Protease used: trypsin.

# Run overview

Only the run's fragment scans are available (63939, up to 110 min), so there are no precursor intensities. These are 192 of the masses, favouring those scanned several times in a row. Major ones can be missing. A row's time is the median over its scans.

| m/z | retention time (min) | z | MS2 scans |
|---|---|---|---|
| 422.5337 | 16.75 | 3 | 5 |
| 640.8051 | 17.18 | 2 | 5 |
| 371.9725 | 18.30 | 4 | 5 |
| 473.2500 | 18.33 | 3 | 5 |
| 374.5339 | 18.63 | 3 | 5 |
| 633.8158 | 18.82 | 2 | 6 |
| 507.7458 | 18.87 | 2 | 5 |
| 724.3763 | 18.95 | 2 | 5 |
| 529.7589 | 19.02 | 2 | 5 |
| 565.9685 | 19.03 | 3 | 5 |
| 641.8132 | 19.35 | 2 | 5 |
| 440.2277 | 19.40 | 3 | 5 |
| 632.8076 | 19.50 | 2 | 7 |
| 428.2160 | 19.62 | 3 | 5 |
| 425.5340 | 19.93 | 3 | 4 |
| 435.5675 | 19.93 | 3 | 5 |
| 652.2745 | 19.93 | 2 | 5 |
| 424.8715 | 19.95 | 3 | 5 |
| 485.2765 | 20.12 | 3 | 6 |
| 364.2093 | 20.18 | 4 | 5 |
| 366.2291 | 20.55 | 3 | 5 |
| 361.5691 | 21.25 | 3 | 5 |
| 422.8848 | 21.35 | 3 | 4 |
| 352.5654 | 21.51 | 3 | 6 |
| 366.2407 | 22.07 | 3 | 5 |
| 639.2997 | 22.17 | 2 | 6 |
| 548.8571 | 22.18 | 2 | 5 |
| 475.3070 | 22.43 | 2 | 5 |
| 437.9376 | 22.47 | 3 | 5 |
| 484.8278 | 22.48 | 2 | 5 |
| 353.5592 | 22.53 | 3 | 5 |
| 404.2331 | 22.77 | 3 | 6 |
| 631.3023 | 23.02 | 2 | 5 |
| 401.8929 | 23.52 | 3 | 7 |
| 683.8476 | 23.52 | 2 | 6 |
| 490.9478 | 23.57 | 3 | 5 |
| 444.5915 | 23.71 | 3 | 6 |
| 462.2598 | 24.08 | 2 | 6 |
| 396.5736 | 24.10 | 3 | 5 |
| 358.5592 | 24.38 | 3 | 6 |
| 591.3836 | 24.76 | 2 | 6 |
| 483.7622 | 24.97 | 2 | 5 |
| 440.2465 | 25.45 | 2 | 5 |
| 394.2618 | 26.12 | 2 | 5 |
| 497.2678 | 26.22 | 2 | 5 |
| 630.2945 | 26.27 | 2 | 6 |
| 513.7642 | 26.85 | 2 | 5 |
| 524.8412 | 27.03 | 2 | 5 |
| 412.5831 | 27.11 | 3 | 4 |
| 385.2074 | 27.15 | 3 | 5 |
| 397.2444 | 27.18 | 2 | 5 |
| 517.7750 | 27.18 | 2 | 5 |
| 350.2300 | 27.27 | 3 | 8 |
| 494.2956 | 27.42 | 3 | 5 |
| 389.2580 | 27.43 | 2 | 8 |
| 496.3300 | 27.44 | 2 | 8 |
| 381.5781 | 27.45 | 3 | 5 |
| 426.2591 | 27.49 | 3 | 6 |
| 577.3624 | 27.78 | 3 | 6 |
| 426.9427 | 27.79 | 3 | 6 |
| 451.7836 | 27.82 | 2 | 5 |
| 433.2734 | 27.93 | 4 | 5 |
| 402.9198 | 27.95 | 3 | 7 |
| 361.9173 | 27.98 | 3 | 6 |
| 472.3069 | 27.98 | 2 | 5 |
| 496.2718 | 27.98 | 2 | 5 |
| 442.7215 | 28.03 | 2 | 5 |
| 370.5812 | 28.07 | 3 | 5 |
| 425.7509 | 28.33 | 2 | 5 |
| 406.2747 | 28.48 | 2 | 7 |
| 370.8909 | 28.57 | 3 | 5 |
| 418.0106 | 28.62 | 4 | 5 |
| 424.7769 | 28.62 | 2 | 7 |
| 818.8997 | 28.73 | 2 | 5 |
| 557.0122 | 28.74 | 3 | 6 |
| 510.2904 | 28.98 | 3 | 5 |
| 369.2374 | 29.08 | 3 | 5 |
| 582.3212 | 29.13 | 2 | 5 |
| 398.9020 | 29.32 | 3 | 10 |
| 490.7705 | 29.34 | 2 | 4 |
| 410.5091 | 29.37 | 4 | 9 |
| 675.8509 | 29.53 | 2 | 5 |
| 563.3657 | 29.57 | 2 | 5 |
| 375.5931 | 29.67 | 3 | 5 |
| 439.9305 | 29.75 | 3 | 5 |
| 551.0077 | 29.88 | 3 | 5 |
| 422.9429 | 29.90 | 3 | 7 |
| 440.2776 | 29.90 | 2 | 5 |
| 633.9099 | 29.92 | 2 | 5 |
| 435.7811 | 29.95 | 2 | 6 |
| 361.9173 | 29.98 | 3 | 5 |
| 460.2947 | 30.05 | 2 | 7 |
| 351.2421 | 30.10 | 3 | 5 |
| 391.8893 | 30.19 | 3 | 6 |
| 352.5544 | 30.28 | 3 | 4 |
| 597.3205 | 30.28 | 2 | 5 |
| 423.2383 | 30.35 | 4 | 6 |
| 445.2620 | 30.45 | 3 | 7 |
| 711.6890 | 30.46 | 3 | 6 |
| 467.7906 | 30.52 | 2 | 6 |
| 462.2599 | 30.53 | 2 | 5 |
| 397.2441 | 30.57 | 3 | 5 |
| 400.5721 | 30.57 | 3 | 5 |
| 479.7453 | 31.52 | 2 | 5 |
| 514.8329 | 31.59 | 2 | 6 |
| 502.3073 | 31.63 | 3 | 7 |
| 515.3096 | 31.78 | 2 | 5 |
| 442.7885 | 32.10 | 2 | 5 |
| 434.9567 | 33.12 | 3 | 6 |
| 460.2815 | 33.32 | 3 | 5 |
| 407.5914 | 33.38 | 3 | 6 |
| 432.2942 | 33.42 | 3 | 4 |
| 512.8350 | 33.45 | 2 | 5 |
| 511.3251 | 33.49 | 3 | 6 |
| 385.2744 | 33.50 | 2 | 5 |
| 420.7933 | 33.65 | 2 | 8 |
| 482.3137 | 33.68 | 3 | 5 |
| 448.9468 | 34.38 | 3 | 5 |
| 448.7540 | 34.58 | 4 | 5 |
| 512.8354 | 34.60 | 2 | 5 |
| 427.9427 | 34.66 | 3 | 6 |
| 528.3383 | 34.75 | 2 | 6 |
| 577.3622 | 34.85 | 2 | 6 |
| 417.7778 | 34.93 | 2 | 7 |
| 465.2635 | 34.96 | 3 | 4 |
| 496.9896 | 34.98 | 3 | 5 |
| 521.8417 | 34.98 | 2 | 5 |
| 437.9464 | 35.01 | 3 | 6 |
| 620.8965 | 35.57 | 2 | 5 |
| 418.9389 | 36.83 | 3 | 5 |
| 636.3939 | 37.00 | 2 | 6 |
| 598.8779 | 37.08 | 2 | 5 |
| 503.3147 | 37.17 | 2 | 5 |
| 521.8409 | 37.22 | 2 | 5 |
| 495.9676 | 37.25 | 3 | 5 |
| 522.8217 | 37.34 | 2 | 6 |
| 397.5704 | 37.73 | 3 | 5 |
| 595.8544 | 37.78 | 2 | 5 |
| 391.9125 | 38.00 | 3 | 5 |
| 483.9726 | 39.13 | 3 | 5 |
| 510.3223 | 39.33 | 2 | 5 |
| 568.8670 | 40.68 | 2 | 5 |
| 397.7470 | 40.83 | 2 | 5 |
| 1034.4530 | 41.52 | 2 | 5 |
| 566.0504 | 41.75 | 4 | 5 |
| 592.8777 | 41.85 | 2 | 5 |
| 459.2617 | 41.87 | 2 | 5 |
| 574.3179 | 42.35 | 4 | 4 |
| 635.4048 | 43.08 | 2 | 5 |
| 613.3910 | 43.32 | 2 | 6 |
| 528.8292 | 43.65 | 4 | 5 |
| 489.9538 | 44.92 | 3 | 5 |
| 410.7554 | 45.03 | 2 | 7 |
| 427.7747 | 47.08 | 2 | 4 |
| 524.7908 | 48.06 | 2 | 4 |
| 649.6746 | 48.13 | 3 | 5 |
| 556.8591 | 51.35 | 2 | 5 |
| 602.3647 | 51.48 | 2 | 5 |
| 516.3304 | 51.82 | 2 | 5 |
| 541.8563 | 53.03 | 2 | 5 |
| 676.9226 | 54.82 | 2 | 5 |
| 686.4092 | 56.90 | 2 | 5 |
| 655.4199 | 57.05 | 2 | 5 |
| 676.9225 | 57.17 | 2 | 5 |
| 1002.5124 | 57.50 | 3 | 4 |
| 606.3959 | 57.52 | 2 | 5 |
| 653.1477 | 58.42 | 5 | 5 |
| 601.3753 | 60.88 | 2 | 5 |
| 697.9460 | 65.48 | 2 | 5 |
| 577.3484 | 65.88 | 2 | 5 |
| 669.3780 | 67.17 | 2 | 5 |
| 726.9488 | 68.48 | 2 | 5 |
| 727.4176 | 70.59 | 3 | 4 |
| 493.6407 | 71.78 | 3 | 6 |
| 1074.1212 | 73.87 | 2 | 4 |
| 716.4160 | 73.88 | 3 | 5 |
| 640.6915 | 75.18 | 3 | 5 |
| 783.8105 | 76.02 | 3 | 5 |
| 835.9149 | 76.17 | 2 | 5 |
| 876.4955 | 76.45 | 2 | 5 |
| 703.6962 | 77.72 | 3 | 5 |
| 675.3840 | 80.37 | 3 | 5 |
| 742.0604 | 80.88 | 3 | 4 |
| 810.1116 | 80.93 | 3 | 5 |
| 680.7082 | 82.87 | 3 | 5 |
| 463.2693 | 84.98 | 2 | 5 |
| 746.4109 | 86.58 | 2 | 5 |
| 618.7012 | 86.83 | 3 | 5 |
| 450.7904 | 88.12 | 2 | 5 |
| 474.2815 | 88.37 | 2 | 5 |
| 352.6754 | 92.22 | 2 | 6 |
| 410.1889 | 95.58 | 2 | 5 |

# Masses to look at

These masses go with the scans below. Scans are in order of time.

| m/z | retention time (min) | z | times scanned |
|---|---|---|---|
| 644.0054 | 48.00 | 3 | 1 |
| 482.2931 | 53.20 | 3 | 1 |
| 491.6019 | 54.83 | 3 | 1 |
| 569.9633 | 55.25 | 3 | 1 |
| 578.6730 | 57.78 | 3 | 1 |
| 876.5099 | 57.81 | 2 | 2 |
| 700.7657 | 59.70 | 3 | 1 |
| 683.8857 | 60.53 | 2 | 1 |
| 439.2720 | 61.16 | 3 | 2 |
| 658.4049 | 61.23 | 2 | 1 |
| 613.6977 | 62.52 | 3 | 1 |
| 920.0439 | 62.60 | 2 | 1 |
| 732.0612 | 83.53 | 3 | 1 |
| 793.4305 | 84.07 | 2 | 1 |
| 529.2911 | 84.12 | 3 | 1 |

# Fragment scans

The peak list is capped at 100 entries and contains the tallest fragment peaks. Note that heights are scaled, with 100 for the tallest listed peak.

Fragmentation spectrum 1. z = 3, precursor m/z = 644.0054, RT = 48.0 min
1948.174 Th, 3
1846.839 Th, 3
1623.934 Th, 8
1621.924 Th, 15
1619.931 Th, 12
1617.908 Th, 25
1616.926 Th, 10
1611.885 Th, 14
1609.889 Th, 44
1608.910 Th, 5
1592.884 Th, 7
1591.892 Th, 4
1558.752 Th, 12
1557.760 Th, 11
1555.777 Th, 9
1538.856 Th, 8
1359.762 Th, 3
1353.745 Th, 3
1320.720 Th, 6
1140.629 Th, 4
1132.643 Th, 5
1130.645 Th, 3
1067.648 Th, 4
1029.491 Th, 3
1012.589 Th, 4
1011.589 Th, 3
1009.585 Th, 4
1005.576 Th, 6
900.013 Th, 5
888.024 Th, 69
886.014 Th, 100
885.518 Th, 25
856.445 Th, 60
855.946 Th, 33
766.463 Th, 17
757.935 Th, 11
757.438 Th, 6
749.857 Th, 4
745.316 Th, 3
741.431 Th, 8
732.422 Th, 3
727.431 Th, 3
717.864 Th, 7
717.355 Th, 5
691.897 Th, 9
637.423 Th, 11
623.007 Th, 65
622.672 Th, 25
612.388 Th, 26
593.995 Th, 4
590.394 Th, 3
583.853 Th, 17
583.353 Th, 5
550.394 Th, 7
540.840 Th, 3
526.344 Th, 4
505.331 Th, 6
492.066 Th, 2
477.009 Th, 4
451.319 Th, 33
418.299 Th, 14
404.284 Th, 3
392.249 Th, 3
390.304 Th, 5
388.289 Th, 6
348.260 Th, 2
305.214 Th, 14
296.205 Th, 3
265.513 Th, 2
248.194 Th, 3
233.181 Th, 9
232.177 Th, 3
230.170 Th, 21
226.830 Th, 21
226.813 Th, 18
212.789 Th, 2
Likeliest peptide: unidentified

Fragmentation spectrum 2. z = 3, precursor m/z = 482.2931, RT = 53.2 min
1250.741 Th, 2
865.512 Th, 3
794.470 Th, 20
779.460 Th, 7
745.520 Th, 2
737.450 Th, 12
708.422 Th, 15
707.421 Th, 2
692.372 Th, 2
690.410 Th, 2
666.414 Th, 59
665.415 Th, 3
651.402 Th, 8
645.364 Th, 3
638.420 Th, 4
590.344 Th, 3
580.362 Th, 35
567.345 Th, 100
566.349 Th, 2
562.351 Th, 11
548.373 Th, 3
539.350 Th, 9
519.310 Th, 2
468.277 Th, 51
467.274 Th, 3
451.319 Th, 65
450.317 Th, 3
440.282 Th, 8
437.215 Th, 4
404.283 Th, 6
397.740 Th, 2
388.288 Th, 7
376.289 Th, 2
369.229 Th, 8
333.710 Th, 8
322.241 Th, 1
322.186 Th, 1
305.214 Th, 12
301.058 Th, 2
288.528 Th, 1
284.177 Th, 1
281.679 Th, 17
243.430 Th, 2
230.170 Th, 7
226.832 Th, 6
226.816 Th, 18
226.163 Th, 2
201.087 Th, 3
Likeliest peptide: (tmtpro)-YVVAGAEK(tmtpro) (high)
Assigned peaks:
| m/z | ion |
|---|---|
| 451.319 | y1 |
| 226.163 | y1²⁺ |
| 580.362 | y2 |
| 651.402 | y3 |
| 708.422 | y4 |
| 779.460 | y5 |
| 468.277 | b1 |
| 567.345 | b2 |
| 666.414 | b3 |
| 737.450 | b4 |
| 794.470 | b5 |
| 865.512 | b6 |
| 562.351 | y2-H2O |
| 281.679 | y2-H2O²⁺ |
| 690.410 | y4-H2O |
| 440.282 | a1 |
| 539.350 | a2 |
| 638.420 | a3 |
| 201.087 | AE internal |
| 305.214 | cleaved tag |

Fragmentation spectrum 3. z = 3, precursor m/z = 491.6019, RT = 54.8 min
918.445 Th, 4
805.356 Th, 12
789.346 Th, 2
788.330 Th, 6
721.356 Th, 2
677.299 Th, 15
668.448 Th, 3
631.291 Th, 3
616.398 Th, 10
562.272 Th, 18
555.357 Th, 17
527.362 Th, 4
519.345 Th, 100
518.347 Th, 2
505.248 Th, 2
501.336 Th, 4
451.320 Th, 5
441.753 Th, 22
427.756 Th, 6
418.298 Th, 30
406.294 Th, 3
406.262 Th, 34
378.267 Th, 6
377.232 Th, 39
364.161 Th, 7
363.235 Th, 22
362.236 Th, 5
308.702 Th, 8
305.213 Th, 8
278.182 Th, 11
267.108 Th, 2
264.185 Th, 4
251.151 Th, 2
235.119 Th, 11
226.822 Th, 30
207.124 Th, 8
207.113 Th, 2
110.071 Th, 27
Likeliest peptide: (tmtpro)-LHLQN(deam)GGSWR (high)
Assigned peaks:
| m/z | ion |
|---|---|
| 505.248 | y4 |
| 562.272 | y5 |
| 677.299 | y6 |
| 805.356 | y7 |
| 918.445 | y8 |
| 418.298 | b1 |
| 555.357 | b2 |
| 278.182 | b2²⁺ |
| 668.448 | b3 |
| 788.330 | y7-NH3 |
| 527.362 | a2 |
| 110.071 | H immonium |
| 305.213 | cleaved tag |

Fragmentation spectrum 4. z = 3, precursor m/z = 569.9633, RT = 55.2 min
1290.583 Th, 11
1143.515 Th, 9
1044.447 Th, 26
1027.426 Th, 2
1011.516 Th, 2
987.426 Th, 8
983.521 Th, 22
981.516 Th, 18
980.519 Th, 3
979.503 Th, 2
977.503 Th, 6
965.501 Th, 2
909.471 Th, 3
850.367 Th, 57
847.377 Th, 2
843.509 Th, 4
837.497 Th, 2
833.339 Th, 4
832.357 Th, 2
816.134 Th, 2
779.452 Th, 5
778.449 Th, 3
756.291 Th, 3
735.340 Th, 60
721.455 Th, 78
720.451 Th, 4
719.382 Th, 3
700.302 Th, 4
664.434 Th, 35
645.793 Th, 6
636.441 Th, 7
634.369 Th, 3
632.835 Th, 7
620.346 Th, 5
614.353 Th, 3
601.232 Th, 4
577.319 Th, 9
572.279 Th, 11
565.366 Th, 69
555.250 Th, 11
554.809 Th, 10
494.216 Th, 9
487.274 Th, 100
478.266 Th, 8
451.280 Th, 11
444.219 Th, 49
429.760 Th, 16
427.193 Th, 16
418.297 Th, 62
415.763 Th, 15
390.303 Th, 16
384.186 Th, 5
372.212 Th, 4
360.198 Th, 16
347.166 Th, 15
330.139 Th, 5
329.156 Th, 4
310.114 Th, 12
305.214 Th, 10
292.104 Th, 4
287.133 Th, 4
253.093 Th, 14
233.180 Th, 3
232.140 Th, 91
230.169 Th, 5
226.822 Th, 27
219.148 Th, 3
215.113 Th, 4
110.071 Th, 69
Likeliest peptide: (tmtpro)-IFVGHDYQPN(deam)GR (high)
Assigned peaks:
| m/z | ion |
|---|---|
| 232.140 | y2 |
| 347.166 | y3 |
| 444.219 | y4 |
| 572.279 | y5 |
| 735.340 | y6 |
| 850.367 | y7 |
| 987.426 | y8 |
| 494.216 | y8²⁺ |
| 1044.447 | y9 |
| 1143.515 | y10 |
| 1290.583 | y11 |
| 645.793 | y11²⁺ |
| 418.297 | b1 |
| 565.366 | b2 |
| 664.434 | b3 |
| 721.455 | b4 |
| 429.760 | b5²⁺ |
| 487.274 | b6²⁺ |
| 632.835 | b8²⁺ |
| 215.113 | y2-NH3 |
| 329.156 | y3-H2O |
| 330.139 | y3-NH3 |
| 427.193 | y4-NH3 |
| 555.250 | y5-NH3 |
| 832.357 | y7-H2O |
| 833.339 | y7-NH3 |
| 1027.426 | y9-NH3 |
| 478.266 | b6-H2O²⁺ |
| 390.303 | a1 |
| 636.441 | a3 |
| 253.093 | HD internal |
| 310.114 | GHD internal |
| 110.071 | H immonium |
| 305.214 | cleaved tag |

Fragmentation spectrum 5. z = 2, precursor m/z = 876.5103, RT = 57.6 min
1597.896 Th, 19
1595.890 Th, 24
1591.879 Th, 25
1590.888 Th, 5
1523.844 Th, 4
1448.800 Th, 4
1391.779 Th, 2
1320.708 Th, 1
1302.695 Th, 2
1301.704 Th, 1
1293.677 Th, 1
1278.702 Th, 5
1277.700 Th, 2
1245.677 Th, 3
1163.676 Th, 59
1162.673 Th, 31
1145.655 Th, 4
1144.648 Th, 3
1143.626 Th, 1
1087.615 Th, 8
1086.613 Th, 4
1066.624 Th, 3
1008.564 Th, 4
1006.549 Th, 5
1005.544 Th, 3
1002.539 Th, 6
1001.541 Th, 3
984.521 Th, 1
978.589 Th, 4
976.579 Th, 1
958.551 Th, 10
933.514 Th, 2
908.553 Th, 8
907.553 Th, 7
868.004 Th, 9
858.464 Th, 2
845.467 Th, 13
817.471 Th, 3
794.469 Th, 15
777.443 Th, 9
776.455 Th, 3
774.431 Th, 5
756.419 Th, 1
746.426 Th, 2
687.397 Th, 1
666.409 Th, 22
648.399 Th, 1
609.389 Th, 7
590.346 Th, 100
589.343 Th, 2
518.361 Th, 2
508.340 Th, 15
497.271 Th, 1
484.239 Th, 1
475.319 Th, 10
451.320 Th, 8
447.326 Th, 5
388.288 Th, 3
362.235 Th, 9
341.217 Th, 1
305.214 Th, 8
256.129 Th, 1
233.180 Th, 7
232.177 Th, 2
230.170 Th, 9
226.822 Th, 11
Likeliest peptide: (tmtpro)-GLDPSAIQGTGK(tmtpro) (high)
Assigned peaks:
| m/z | ion |
|---|---|
| 451.320 | y1 |
| 508.340 | y2 |
| 609.389 | y3 |
| 666.409 | y4 |
| 794.469 | y5 |
| 907.553 | y6 |
| 978.589 | y7 |
| 1162.673 | y9 |
| 1277.700 | y10 |
| 362.235 | b1 |
| 475.319 | b2 |
| 590.346 | b3 |
| 687.397 | b4 |
| 774.431 | b5 |
| 845.467 | b6 |
| 958.551 | b7 |
| 1086.613 | b8 |
| 1143.626 | b9 |
| 1301.704 | b11 |
| 648.399 | y4-H2O |
| 776.455 | y5-H2O |
| 777.443 | y5-NH3 |
| 1145.655 | y9-NH3 |
| 756.419 | b5-H2O |
| 447.326 | a2 |
| 817.471 | a6 |
| 868.004 | p-NH3²⁺ |
| 256.129 | PSA internal |
| 497.271 | PSAIQ internal |
| 305.214 | cleaved tag |

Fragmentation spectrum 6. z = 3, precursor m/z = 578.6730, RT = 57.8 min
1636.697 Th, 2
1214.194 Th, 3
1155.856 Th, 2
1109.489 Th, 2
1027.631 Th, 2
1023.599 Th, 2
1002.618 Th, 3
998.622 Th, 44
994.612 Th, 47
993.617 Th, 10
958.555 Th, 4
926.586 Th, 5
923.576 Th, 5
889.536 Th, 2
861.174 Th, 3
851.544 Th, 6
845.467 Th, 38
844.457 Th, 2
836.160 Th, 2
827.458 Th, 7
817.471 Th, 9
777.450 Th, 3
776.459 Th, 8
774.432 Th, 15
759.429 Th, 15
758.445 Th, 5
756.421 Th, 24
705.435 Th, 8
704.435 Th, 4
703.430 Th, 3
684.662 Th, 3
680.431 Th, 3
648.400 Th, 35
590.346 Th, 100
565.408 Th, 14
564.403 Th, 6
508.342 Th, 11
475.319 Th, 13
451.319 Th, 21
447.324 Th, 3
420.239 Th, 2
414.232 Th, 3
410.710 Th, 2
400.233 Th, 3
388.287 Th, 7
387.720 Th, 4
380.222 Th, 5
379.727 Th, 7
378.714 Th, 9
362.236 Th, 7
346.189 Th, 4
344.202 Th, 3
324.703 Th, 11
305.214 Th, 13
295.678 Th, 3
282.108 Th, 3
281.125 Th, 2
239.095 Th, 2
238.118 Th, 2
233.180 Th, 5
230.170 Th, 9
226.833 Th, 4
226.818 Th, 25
Against scan 5, the neutral mass is about 18.01 Da lighter. Recurring here: that scan's b1, b2, b3, b5, b6, b7, y1 and y2. Shifted by that mass: that scan's y4 to 648.400, y5 to 776.459, y6 to 889.536.
Likeliest peptide: (tmtpro)-GLDPSAIQGT(-h2o)GK(tmtpro) (fairly high)
Assigned peaks:
| m/z | ion |
|---|---|
| 451.319 | y1 |
| 508.342 | y2 |
| 648.400 | y4 |
| 324.703 | y4²⁺ |
| 776.459 | y5 |
| 889.536 | y6 |
| 362.236 | b1 |
| 475.319 | b2 |
| 590.346 | b3 |
| 774.432 | b5 |
| 845.467 | b6 |
| 958.555 | b7 |
| 758.445 | y5-H2O |
| 759.429 | y5-NH3 |
| 379.727 | y5-H2O²⁺ |
| 380.222 | y5-NH3²⁺ |
| 756.421 | b5-H2O |
| 827.458 | b6-H2O |
| 447.324 | a2 |
| 817.471 | a6 |
| 305.214 | cleaved tag |

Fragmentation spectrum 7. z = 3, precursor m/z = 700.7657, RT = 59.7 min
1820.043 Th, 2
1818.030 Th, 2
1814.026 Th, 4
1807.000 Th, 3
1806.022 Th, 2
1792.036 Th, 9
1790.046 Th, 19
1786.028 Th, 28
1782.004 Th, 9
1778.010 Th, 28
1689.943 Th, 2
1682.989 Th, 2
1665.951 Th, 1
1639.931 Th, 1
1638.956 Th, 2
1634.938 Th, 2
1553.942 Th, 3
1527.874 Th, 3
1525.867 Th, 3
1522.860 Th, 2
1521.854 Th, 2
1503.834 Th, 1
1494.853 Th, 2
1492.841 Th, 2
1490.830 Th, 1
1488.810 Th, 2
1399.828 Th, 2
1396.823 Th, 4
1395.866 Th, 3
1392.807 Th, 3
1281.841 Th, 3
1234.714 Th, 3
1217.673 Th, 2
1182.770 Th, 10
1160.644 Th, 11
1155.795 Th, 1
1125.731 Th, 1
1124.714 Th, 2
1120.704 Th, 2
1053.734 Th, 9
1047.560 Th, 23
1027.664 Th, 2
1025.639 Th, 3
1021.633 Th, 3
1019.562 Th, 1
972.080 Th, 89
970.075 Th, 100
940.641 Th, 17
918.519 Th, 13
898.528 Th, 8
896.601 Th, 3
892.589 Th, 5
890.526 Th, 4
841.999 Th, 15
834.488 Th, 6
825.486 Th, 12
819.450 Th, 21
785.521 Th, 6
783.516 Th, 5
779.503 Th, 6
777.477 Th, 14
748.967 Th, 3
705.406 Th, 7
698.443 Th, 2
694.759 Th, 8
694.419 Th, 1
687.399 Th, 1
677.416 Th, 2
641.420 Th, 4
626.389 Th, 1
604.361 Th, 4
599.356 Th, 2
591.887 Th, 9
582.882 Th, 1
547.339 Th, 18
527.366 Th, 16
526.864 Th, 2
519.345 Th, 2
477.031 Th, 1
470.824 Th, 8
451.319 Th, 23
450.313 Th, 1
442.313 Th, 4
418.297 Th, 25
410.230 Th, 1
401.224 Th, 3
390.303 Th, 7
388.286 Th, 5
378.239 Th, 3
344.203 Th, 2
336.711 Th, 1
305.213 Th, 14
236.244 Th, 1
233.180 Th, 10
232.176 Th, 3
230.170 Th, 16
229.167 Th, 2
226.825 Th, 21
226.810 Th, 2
Likeliest peptide: (tmtpro)-LEGTNVELGK(tmtpro)K(tmtpro) (high)
Assigned peaks:
| m/z | ion |
|---|---|
| 451.319 | y1 |
| 442.313 | y2²⁺ |
| 940.641 | y3 |
| 470.824 | y3²⁺ |
| 1053.734 | y4 |
| 527.366 | y4²⁺ |
| 1182.770 | y5 |
| 591.887 | y5²⁺ |
| 1281.841 | y6 |
| 641.420 | y6²⁺ |
| 1395.866 | y7 |
| 698.443 | y7²⁺ |
| 748.967 | y8²⁺ |
| 1553.942 | y9 |
| 777.477 | y9²⁺ |
| 1682.989 | y10 |
| 841.999 | y10²⁺ |
| 418.297 | b1 |
| 547.339 | b2 |
| 604.361 | b3 |
| 705.406 | b4 |
| 819.450 | b5 |
| 918.519 | b6 |
| 1047.560 | b7 |
| 1160.644 | b8 |
| 1217.673 | b9 |
| 825.486 | b10²⁺ |
| 582.882 | y5-H2O²⁺ |
| 1665.951 | y10-NH3 |
| 687.399 | b4-H2O |
| 390.303 | a1 |
| 519.345 | a2 |
| 677.416 | a4 |
| 890.526 | a6 |
| 1019.562 | a7 |
| 694.759 | p-H2O³⁺ |
| 305.213 | cleaved tag |

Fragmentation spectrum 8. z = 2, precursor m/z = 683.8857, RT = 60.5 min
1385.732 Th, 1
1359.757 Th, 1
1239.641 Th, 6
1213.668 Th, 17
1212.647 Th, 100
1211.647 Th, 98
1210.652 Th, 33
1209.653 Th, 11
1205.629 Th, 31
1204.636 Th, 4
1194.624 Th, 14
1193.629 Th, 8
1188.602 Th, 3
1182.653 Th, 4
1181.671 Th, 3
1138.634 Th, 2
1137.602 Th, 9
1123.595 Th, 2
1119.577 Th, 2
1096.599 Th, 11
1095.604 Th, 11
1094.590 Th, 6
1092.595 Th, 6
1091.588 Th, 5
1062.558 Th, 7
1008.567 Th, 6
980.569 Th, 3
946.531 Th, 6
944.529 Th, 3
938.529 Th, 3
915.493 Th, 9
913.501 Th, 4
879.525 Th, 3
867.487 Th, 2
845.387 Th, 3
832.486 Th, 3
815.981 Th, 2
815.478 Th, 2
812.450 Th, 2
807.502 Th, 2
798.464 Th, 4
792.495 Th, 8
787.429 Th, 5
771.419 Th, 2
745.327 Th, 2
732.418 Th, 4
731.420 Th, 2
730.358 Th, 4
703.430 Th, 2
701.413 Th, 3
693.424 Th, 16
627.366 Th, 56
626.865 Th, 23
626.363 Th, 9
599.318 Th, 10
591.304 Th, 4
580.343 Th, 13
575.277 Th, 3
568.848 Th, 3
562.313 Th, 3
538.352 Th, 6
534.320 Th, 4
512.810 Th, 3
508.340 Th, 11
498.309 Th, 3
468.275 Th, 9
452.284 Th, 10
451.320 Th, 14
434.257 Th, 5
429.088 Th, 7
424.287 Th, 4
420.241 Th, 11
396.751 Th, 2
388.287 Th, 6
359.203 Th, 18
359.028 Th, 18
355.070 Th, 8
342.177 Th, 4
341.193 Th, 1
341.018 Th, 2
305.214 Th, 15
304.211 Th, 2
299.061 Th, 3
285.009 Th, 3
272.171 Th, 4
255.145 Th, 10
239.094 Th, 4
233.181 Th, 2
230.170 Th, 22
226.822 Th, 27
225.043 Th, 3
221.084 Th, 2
Likeliest peptide: (tmtpro)-FQIVSESPR (fairly high)
Assigned peaks:
| m/z | ion |
|---|---|
| 272.171 | y2 |
| 359.203 | y3 |
| 575.277 | y5 |
| 787.429 | y7 |
| 915.493 | y8 |
| 452.284 | b1 |
| 580.343 | b2 |
| 693.424 | b3 |
| 792.495 | b4 |
| 879.525 | b5 |
| 1008.567 | b6 |
| 1095.604 | b7 |
| 255.145 | y2-NH3 |
| 341.193 | y3-H2O |
| 342.177 | y3-NH3 |
| 424.287 | a1 |
| 980.569 | a6 |
| 305.214 | cleaved tag |
| 1096.599 | b7 iso1 |

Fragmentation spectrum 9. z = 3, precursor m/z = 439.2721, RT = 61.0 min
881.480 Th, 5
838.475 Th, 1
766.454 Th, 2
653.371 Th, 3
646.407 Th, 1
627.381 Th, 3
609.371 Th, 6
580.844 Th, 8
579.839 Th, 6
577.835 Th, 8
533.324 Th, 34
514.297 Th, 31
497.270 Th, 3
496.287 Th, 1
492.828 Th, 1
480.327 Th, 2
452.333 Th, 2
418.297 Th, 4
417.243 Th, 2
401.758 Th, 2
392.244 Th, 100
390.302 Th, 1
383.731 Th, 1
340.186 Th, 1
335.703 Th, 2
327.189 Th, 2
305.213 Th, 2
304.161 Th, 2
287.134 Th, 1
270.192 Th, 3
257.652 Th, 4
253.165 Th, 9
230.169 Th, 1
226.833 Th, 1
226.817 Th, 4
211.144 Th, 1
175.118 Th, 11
Likeliest peptide: (tmtpro)-IDLRPLER (high)
Assigned peaks:
| m/z | ion |
|---|---|
| 175.118 | y1 |
| 304.161 | y2 |
| 417.243 | y3 |
| 514.297 | y4 |
| 257.652 | y4²⁺ |
| 335.703 | y5²⁺ |
| 392.244 | y6²⁺ |
| 418.297 | b1 |
| 533.324 | b2 |
| 646.407 | b3 |
| 401.758 | b4²⁺ |
| 287.134 | y2-NH3 |
| 496.287 | y4-H2O |
| 497.270 | y4-NH3 |
| 653.371 | y5-NH3 |
| 327.189 | y5-NH3²⁺ |
| 766.454 | y6-NH3 |
| 383.731 | y6-NH3²⁺ |
| 881.480 | y7-NH3 |
| 390.302 | a1 |
| 211.144 | PL internal |
| 270.192 | LR internal |
| 340.186 | PLE internal |
| 480.327 | LRPL internal |
| 305.213 | cleaved tag |

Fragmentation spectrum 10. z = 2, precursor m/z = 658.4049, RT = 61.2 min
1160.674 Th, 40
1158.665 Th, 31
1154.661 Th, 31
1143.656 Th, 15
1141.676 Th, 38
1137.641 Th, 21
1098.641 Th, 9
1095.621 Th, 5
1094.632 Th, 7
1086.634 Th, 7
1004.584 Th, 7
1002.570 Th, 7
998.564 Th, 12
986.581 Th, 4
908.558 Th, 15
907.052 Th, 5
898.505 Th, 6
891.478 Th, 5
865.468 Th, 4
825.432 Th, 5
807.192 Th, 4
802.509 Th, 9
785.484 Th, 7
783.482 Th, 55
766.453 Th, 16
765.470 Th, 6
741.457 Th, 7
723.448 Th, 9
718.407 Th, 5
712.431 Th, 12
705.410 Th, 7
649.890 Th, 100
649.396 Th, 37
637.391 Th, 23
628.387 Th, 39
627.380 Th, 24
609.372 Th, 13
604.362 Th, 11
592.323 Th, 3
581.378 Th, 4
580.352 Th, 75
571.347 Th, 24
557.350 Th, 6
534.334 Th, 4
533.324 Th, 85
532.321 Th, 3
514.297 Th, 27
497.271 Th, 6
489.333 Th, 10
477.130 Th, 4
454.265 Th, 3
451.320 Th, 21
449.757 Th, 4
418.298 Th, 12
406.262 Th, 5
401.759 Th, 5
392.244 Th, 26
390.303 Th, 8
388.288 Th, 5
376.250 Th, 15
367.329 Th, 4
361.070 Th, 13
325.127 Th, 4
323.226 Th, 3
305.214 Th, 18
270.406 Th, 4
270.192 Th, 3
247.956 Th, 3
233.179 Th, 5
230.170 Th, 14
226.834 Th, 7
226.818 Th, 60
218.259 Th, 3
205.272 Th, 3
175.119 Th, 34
The same neutral mass as scan 9, in a different charge state and at about the same time. Shared peaks include scan 9's b1, b2, b4²⁺, y1, y4 and y6²⁺.
Likeliest peptide: (tmtpro)-IDLRPLER (medium)
Assigned peaks:
| m/z | ion |
|---|---|
| 175.119 | y1 |
| 514.297 | y4 |
| 783.482 | y6 |
| 392.244 | y6²⁺ |
| 898.505 | y7 |
| 449.757 | y7²⁺ |
| 418.298 | b1 |
| 533.324 | b2 |
| 802.509 | b4 |
| 401.759 | b4²⁺ |
| 571.347 | b7²⁺ |
| 497.271 | y4-NH3 |
| 765.470 | y6-H2O |
| 766.453 | y6-NH3 |
| 785.484 | b4-NH3 |
| 390.303 | a1 |
| 649.396 | p-H2O²⁺ |
| 649.890 | p-NH3²⁺ |
| 270.192 | LR internal |
| 305.214 | cleaved tag |

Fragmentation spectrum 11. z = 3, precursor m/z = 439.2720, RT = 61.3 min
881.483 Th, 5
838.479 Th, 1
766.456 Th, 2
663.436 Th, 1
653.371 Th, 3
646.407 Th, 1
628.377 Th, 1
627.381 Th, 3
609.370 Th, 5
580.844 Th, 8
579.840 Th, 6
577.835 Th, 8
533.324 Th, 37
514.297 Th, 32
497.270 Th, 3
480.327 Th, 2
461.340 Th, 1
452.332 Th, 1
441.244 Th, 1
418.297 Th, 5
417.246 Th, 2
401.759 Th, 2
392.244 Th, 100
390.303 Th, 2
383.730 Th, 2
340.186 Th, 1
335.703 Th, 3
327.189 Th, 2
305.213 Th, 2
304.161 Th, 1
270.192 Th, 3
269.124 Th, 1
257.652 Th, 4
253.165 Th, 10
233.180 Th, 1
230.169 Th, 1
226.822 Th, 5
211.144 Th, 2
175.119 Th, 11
Same precursor as scan 9 and at about the same time. Recurring here: that scan's b4²⁺, y1, y2, y3, y4, y4²⁺, y5²⁺ and y6²⁺.
Likeliest peptide: (tmtpro)-IDLRPLER (high)
Assigned peaks:
| m/z | ion |
|---|---|
| 175.119 | y1 |
| 304.161 | y2 |
| 417.246 | y3 |
| 514.297 | y4 |
| 257.652 | y4²⁺ |
| 335.703 | y5²⁺ |
| 392.244 | y6²⁺ |
| 418.297 | b1 |
| 533.324 | b2 |
| 646.407 | b3 |
| 401.759 | b4²⁺ |
| 497.270 | y4-NH3 |
| 653.371 | y5-NH3 |
| 327.189 | y5-NH3²⁺ |
| 766.456 | y6-NH3 |
| 383.730 | y6-NH3²⁺ |
| 881.483 | y7-NH3 |
| 441.244 | y7-NH3²⁺ |
| 390.303 | a1 |
| 211.144 | PL internal |
| 270.192 | LR internal |
| 340.186 | PLE internal |
| 480.327 | LRPL internal |
| 305.213 | cleaved tag |

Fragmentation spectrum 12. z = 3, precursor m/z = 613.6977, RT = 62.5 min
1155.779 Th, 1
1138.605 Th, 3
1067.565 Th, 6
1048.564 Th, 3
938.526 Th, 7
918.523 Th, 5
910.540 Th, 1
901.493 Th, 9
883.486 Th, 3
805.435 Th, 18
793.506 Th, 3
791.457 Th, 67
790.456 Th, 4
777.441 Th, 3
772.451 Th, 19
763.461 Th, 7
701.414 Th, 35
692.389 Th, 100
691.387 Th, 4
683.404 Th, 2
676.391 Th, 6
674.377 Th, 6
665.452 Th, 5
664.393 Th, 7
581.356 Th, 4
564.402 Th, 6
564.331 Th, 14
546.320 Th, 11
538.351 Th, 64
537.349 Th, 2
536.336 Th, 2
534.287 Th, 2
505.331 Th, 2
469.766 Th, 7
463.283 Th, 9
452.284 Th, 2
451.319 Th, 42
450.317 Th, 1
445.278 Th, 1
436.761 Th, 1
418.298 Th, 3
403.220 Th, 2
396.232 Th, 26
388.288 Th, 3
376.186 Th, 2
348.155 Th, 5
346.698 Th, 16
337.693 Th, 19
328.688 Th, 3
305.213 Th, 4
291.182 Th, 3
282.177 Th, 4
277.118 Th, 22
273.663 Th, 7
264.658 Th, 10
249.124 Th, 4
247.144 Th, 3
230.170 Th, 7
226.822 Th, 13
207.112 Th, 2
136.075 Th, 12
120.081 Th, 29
Likeliest peptide: (tmtpro)-LSGNEIQGATLK(tmtpro) (fairly high)
Assigned peaks:
| m/z | ion |
|---|---|
| 451.319 | y1 |
| 564.402 | y2 |
| 665.452 | y3 |
| 793.506 | y5 |
| 418.298 | b1 |
| 505.331 | b2 |
| 676.391 | b4 |
| 805.435 | b5 |
| 918.523 | b6 |
| 452.284 | y6-H2O²⁺ |
| 901.493 | b6-NH3 |
| 777.441 | a5 |
| 305.213 | cleaved tag |
Likely co-fragmented peptide: (tmtpro)-GTTQVFEAYSK(tmtpro)/3 at m/z 613.68, with b2 463.283, y2 538.351, b3 564.331, b4 692.389, y3 701.414, y4 772.451, b5 791.457, b6 938.526, y6 1048.564, b7 1067.565, b8 1138.605

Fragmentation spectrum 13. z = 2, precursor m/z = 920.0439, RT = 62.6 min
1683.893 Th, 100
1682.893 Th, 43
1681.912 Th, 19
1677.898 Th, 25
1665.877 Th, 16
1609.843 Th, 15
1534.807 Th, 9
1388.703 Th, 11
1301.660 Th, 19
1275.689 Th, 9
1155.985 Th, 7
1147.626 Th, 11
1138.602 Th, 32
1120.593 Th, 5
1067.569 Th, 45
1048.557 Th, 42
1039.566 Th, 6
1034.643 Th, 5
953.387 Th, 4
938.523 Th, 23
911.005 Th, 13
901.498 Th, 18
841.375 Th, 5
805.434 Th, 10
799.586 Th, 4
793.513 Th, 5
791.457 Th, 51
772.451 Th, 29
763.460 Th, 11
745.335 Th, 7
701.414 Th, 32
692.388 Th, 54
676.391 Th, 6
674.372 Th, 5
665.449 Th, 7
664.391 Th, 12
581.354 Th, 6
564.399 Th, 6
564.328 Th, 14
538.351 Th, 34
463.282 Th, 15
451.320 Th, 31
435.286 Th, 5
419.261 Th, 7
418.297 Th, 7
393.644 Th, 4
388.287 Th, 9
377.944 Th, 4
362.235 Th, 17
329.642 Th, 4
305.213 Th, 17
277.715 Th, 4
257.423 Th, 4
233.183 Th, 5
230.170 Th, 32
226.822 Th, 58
The same neutral mass as scan 12, at another charge and at about the same time. Recurring here: scan 12's b1, b4, b5, y1, y2, y3 and y5.
Likeliest peptide: (tmtpro)-LSGNEIQGATLK(tmtpro) (fairly high)
Assigned peaks:
| m/z | ion |
|---|---|
| 451.320 | y1 |
| 564.399 | y2 |
| 665.449 | y3 |
| 793.513 | y5 |
| 1034.643 | y7 |
| 418.297 | b1 |
| 676.391 | b4 |
| 805.434 | b5 |
| 1275.689 | b10 |
| 901.498 | b6-NH3 |
| 305.213 | cleaved tag |
Likely co-fragmented peptide: (tmtpro)-GTTQVFEAYSK(tmtpro)/2 at m/z 920.01, with b2 463.282, y2 538.351, b3 564.328, b4 692.388, y3 701.414, y4 772.451, b5 791.457, b6 938.523, y6 1048.557, b7 1067.569, b8 1138.602, y7 1147.626, b9 1301.660, b10 1388.703

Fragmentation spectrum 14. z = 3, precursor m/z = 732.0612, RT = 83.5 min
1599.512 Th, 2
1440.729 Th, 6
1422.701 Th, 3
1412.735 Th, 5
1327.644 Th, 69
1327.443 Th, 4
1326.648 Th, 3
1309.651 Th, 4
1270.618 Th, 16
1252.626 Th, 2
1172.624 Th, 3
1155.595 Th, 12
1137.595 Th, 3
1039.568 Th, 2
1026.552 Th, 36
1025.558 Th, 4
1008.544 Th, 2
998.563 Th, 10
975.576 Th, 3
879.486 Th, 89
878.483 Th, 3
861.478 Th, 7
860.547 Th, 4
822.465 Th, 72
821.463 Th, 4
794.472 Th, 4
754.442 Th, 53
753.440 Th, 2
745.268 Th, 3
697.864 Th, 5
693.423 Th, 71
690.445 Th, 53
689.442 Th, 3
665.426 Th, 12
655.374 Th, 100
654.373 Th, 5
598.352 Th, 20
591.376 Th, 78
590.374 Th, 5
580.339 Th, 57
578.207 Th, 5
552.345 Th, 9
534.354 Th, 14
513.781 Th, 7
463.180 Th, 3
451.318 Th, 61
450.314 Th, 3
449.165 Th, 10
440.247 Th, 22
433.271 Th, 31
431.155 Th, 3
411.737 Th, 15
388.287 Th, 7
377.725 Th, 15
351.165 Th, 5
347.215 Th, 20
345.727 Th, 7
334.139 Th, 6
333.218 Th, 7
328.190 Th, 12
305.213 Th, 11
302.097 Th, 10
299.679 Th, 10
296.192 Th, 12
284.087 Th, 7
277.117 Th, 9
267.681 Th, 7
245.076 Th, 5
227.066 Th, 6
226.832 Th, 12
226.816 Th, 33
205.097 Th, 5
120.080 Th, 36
Likeliest peptide: (tmtpro)-QFIEGFEDGIVGM(ox)K(tmtpro) (high)
Assigned peaks:
| m/z | ion |
|---|---|
| 451.318 | y1 |
| 598.352 | y2 |
| 299.679 | y2²⁺ |
| 655.374 | y3 |
| 328.190 | y3²⁺ |
| 754.442 | y4 |
| 377.725 | y4²⁺ |
| 1039.568 | y7 |
| 433.271 | b1 |
| 580.339 | b2 |
| 693.423 | b3 |
| 822.465 | b4 |
| 879.486 | b5 |
| 1026.552 | b6 |
| 1155.595 | b7 |
| 1270.618 | b8 |
| 1327.644 | b9 |
| 1440.729 | b10 |
| 534.354 | y2-CH4SO |
| 267.681 | y2-CH4SO²⁺ |
| 591.376 | y3-CH4SO |
| 296.192 | y3-CH4SO²⁺ |
| 690.445 | y4-CH4SO |
| 345.727 | y4-CH4SO²⁺ |
| 860.547 | y6-CH4SO |
| 975.576 | y7-CH4SO |
| 861.478 | b5-H2O |
| 1008.544 | b6-H2O |
| 1137.595 | b7-H2O |
| 552.345 | a2 |
| 665.426 | a3 |
| 794.472 | a4 |
| 998.563 | a6 |
| 1412.735 | a10 |
| 205.097 | GF internal |
| 227.066 | ED-H2O internal |
| 245.076 | ED internal |
| 277.117 | FE internal |
| 284.087 | EDG-H2O internal |
| 302.097 | EDG internal |
| 334.139 | EGF internal |
| 449.165 | GFED internal |
| 463.180 | EGFE internal |
| 120.080 | F immonium |
| 305.213 | cleaved tag |

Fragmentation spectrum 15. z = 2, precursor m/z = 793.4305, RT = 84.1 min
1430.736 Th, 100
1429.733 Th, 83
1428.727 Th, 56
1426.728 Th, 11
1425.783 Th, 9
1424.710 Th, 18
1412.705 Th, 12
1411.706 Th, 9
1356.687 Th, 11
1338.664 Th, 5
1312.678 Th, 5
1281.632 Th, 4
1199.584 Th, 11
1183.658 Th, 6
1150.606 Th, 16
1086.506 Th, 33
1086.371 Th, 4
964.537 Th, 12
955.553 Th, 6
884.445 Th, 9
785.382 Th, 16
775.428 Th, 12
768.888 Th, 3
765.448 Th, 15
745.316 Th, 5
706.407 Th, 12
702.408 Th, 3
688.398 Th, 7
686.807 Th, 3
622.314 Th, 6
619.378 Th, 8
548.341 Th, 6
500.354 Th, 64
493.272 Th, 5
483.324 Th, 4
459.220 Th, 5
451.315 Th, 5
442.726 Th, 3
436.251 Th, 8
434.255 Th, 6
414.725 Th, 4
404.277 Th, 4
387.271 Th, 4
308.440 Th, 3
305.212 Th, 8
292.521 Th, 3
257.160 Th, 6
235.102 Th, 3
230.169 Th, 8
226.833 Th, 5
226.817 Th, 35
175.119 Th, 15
Likeliest peptide: (tmtpro)-MGEYVSDLLVR (high)
Assigned peaks:
| m/z | ion |
|---|---|
| 175.119 | y1 |
| 387.271 | y3 |
| 500.354 | y4 |
| 702.408 | y6 |
| 964.537 | y8 |
| 1150.606 | y10 |
| 436.251 | b1 |
| 493.272 | b2 |
| 622.314 | b3 |
| 785.382 | b4 |
| 884.445 | b5 |
| 1086.506 | b7 |
| 1199.584 | b8 |
| 1312.678 | b9 |
| 257.160 | y2-NH3 |
| 483.324 | y4-NH3 |
| 305.212 | cleaved tag |

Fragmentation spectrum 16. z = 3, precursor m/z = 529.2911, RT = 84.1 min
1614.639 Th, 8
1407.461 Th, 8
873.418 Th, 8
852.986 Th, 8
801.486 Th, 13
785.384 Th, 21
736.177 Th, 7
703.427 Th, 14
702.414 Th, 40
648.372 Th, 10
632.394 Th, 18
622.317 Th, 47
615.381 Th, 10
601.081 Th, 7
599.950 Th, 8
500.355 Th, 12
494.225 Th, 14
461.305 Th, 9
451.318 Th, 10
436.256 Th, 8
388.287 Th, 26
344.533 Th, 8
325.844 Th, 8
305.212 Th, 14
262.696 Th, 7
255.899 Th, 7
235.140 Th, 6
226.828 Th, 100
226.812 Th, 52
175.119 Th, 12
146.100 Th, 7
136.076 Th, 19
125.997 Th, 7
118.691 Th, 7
Same neutral mass as scan 15, in a different charge state and at about the same time. The peaks in common include scan 15's b1, b3, b4, y1, y4 and y6.
Likeliest peptide: (tmtpro)-MGEYVSDLLVR (high)
Assigned peaks:
| m/z | ion |
|---|---|
| 175.119 | y1 |
| 500.355 | y4 |
| 615.381 | y5 |
| 702.414 | y6 |
| 801.486 | y7 |
| 436.256 | b1 |
| 622.317 | b3 |
| 785.384 | b4 |
| 136.076 | Y immonium |
| 305.212 | cleaved tag |

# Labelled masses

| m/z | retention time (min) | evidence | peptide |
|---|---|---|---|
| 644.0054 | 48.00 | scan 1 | unlabelled |
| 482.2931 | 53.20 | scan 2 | (tmtpro)-YVVAGAEK(tmtpro) |
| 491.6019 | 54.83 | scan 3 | (tmtpro)-LHLQN(deam)GGSWR |
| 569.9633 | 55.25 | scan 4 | (tmtpro)-IFVGHDYQPN(deam)GR |
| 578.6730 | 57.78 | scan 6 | (tmtpro)-GLDPSAIQGT(-h2o)GK(tmtpro) |
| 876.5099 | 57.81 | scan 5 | (tmtpro)-GLDPSAIQGTGK(tmtpro) |
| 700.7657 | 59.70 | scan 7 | (tmtpro)-LEGTNVELGK(tmtpro)K(tmtpro) |
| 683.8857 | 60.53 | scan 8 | (tmtpro)-FQIVSESPR |
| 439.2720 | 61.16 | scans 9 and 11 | (tmtpro)-IDLRPLER |
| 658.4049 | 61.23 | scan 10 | (tmtpro)-IDLRPLER (uncertain) |
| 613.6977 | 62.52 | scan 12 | (tmtpro)-LSGNEIQGATLK(tmtpro) |
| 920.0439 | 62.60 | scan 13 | (tmtpro)-LSGNEIQGATLK(tmtpro) |
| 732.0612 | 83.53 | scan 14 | (tmtpro)-QFIEGFEDGIVGM(ox)K(tmtpro) |
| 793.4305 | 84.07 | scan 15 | (tmtpro)-MGEYVSDLLVR |
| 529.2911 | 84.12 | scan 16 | (tmtpro)-MGEYVSDLLVR |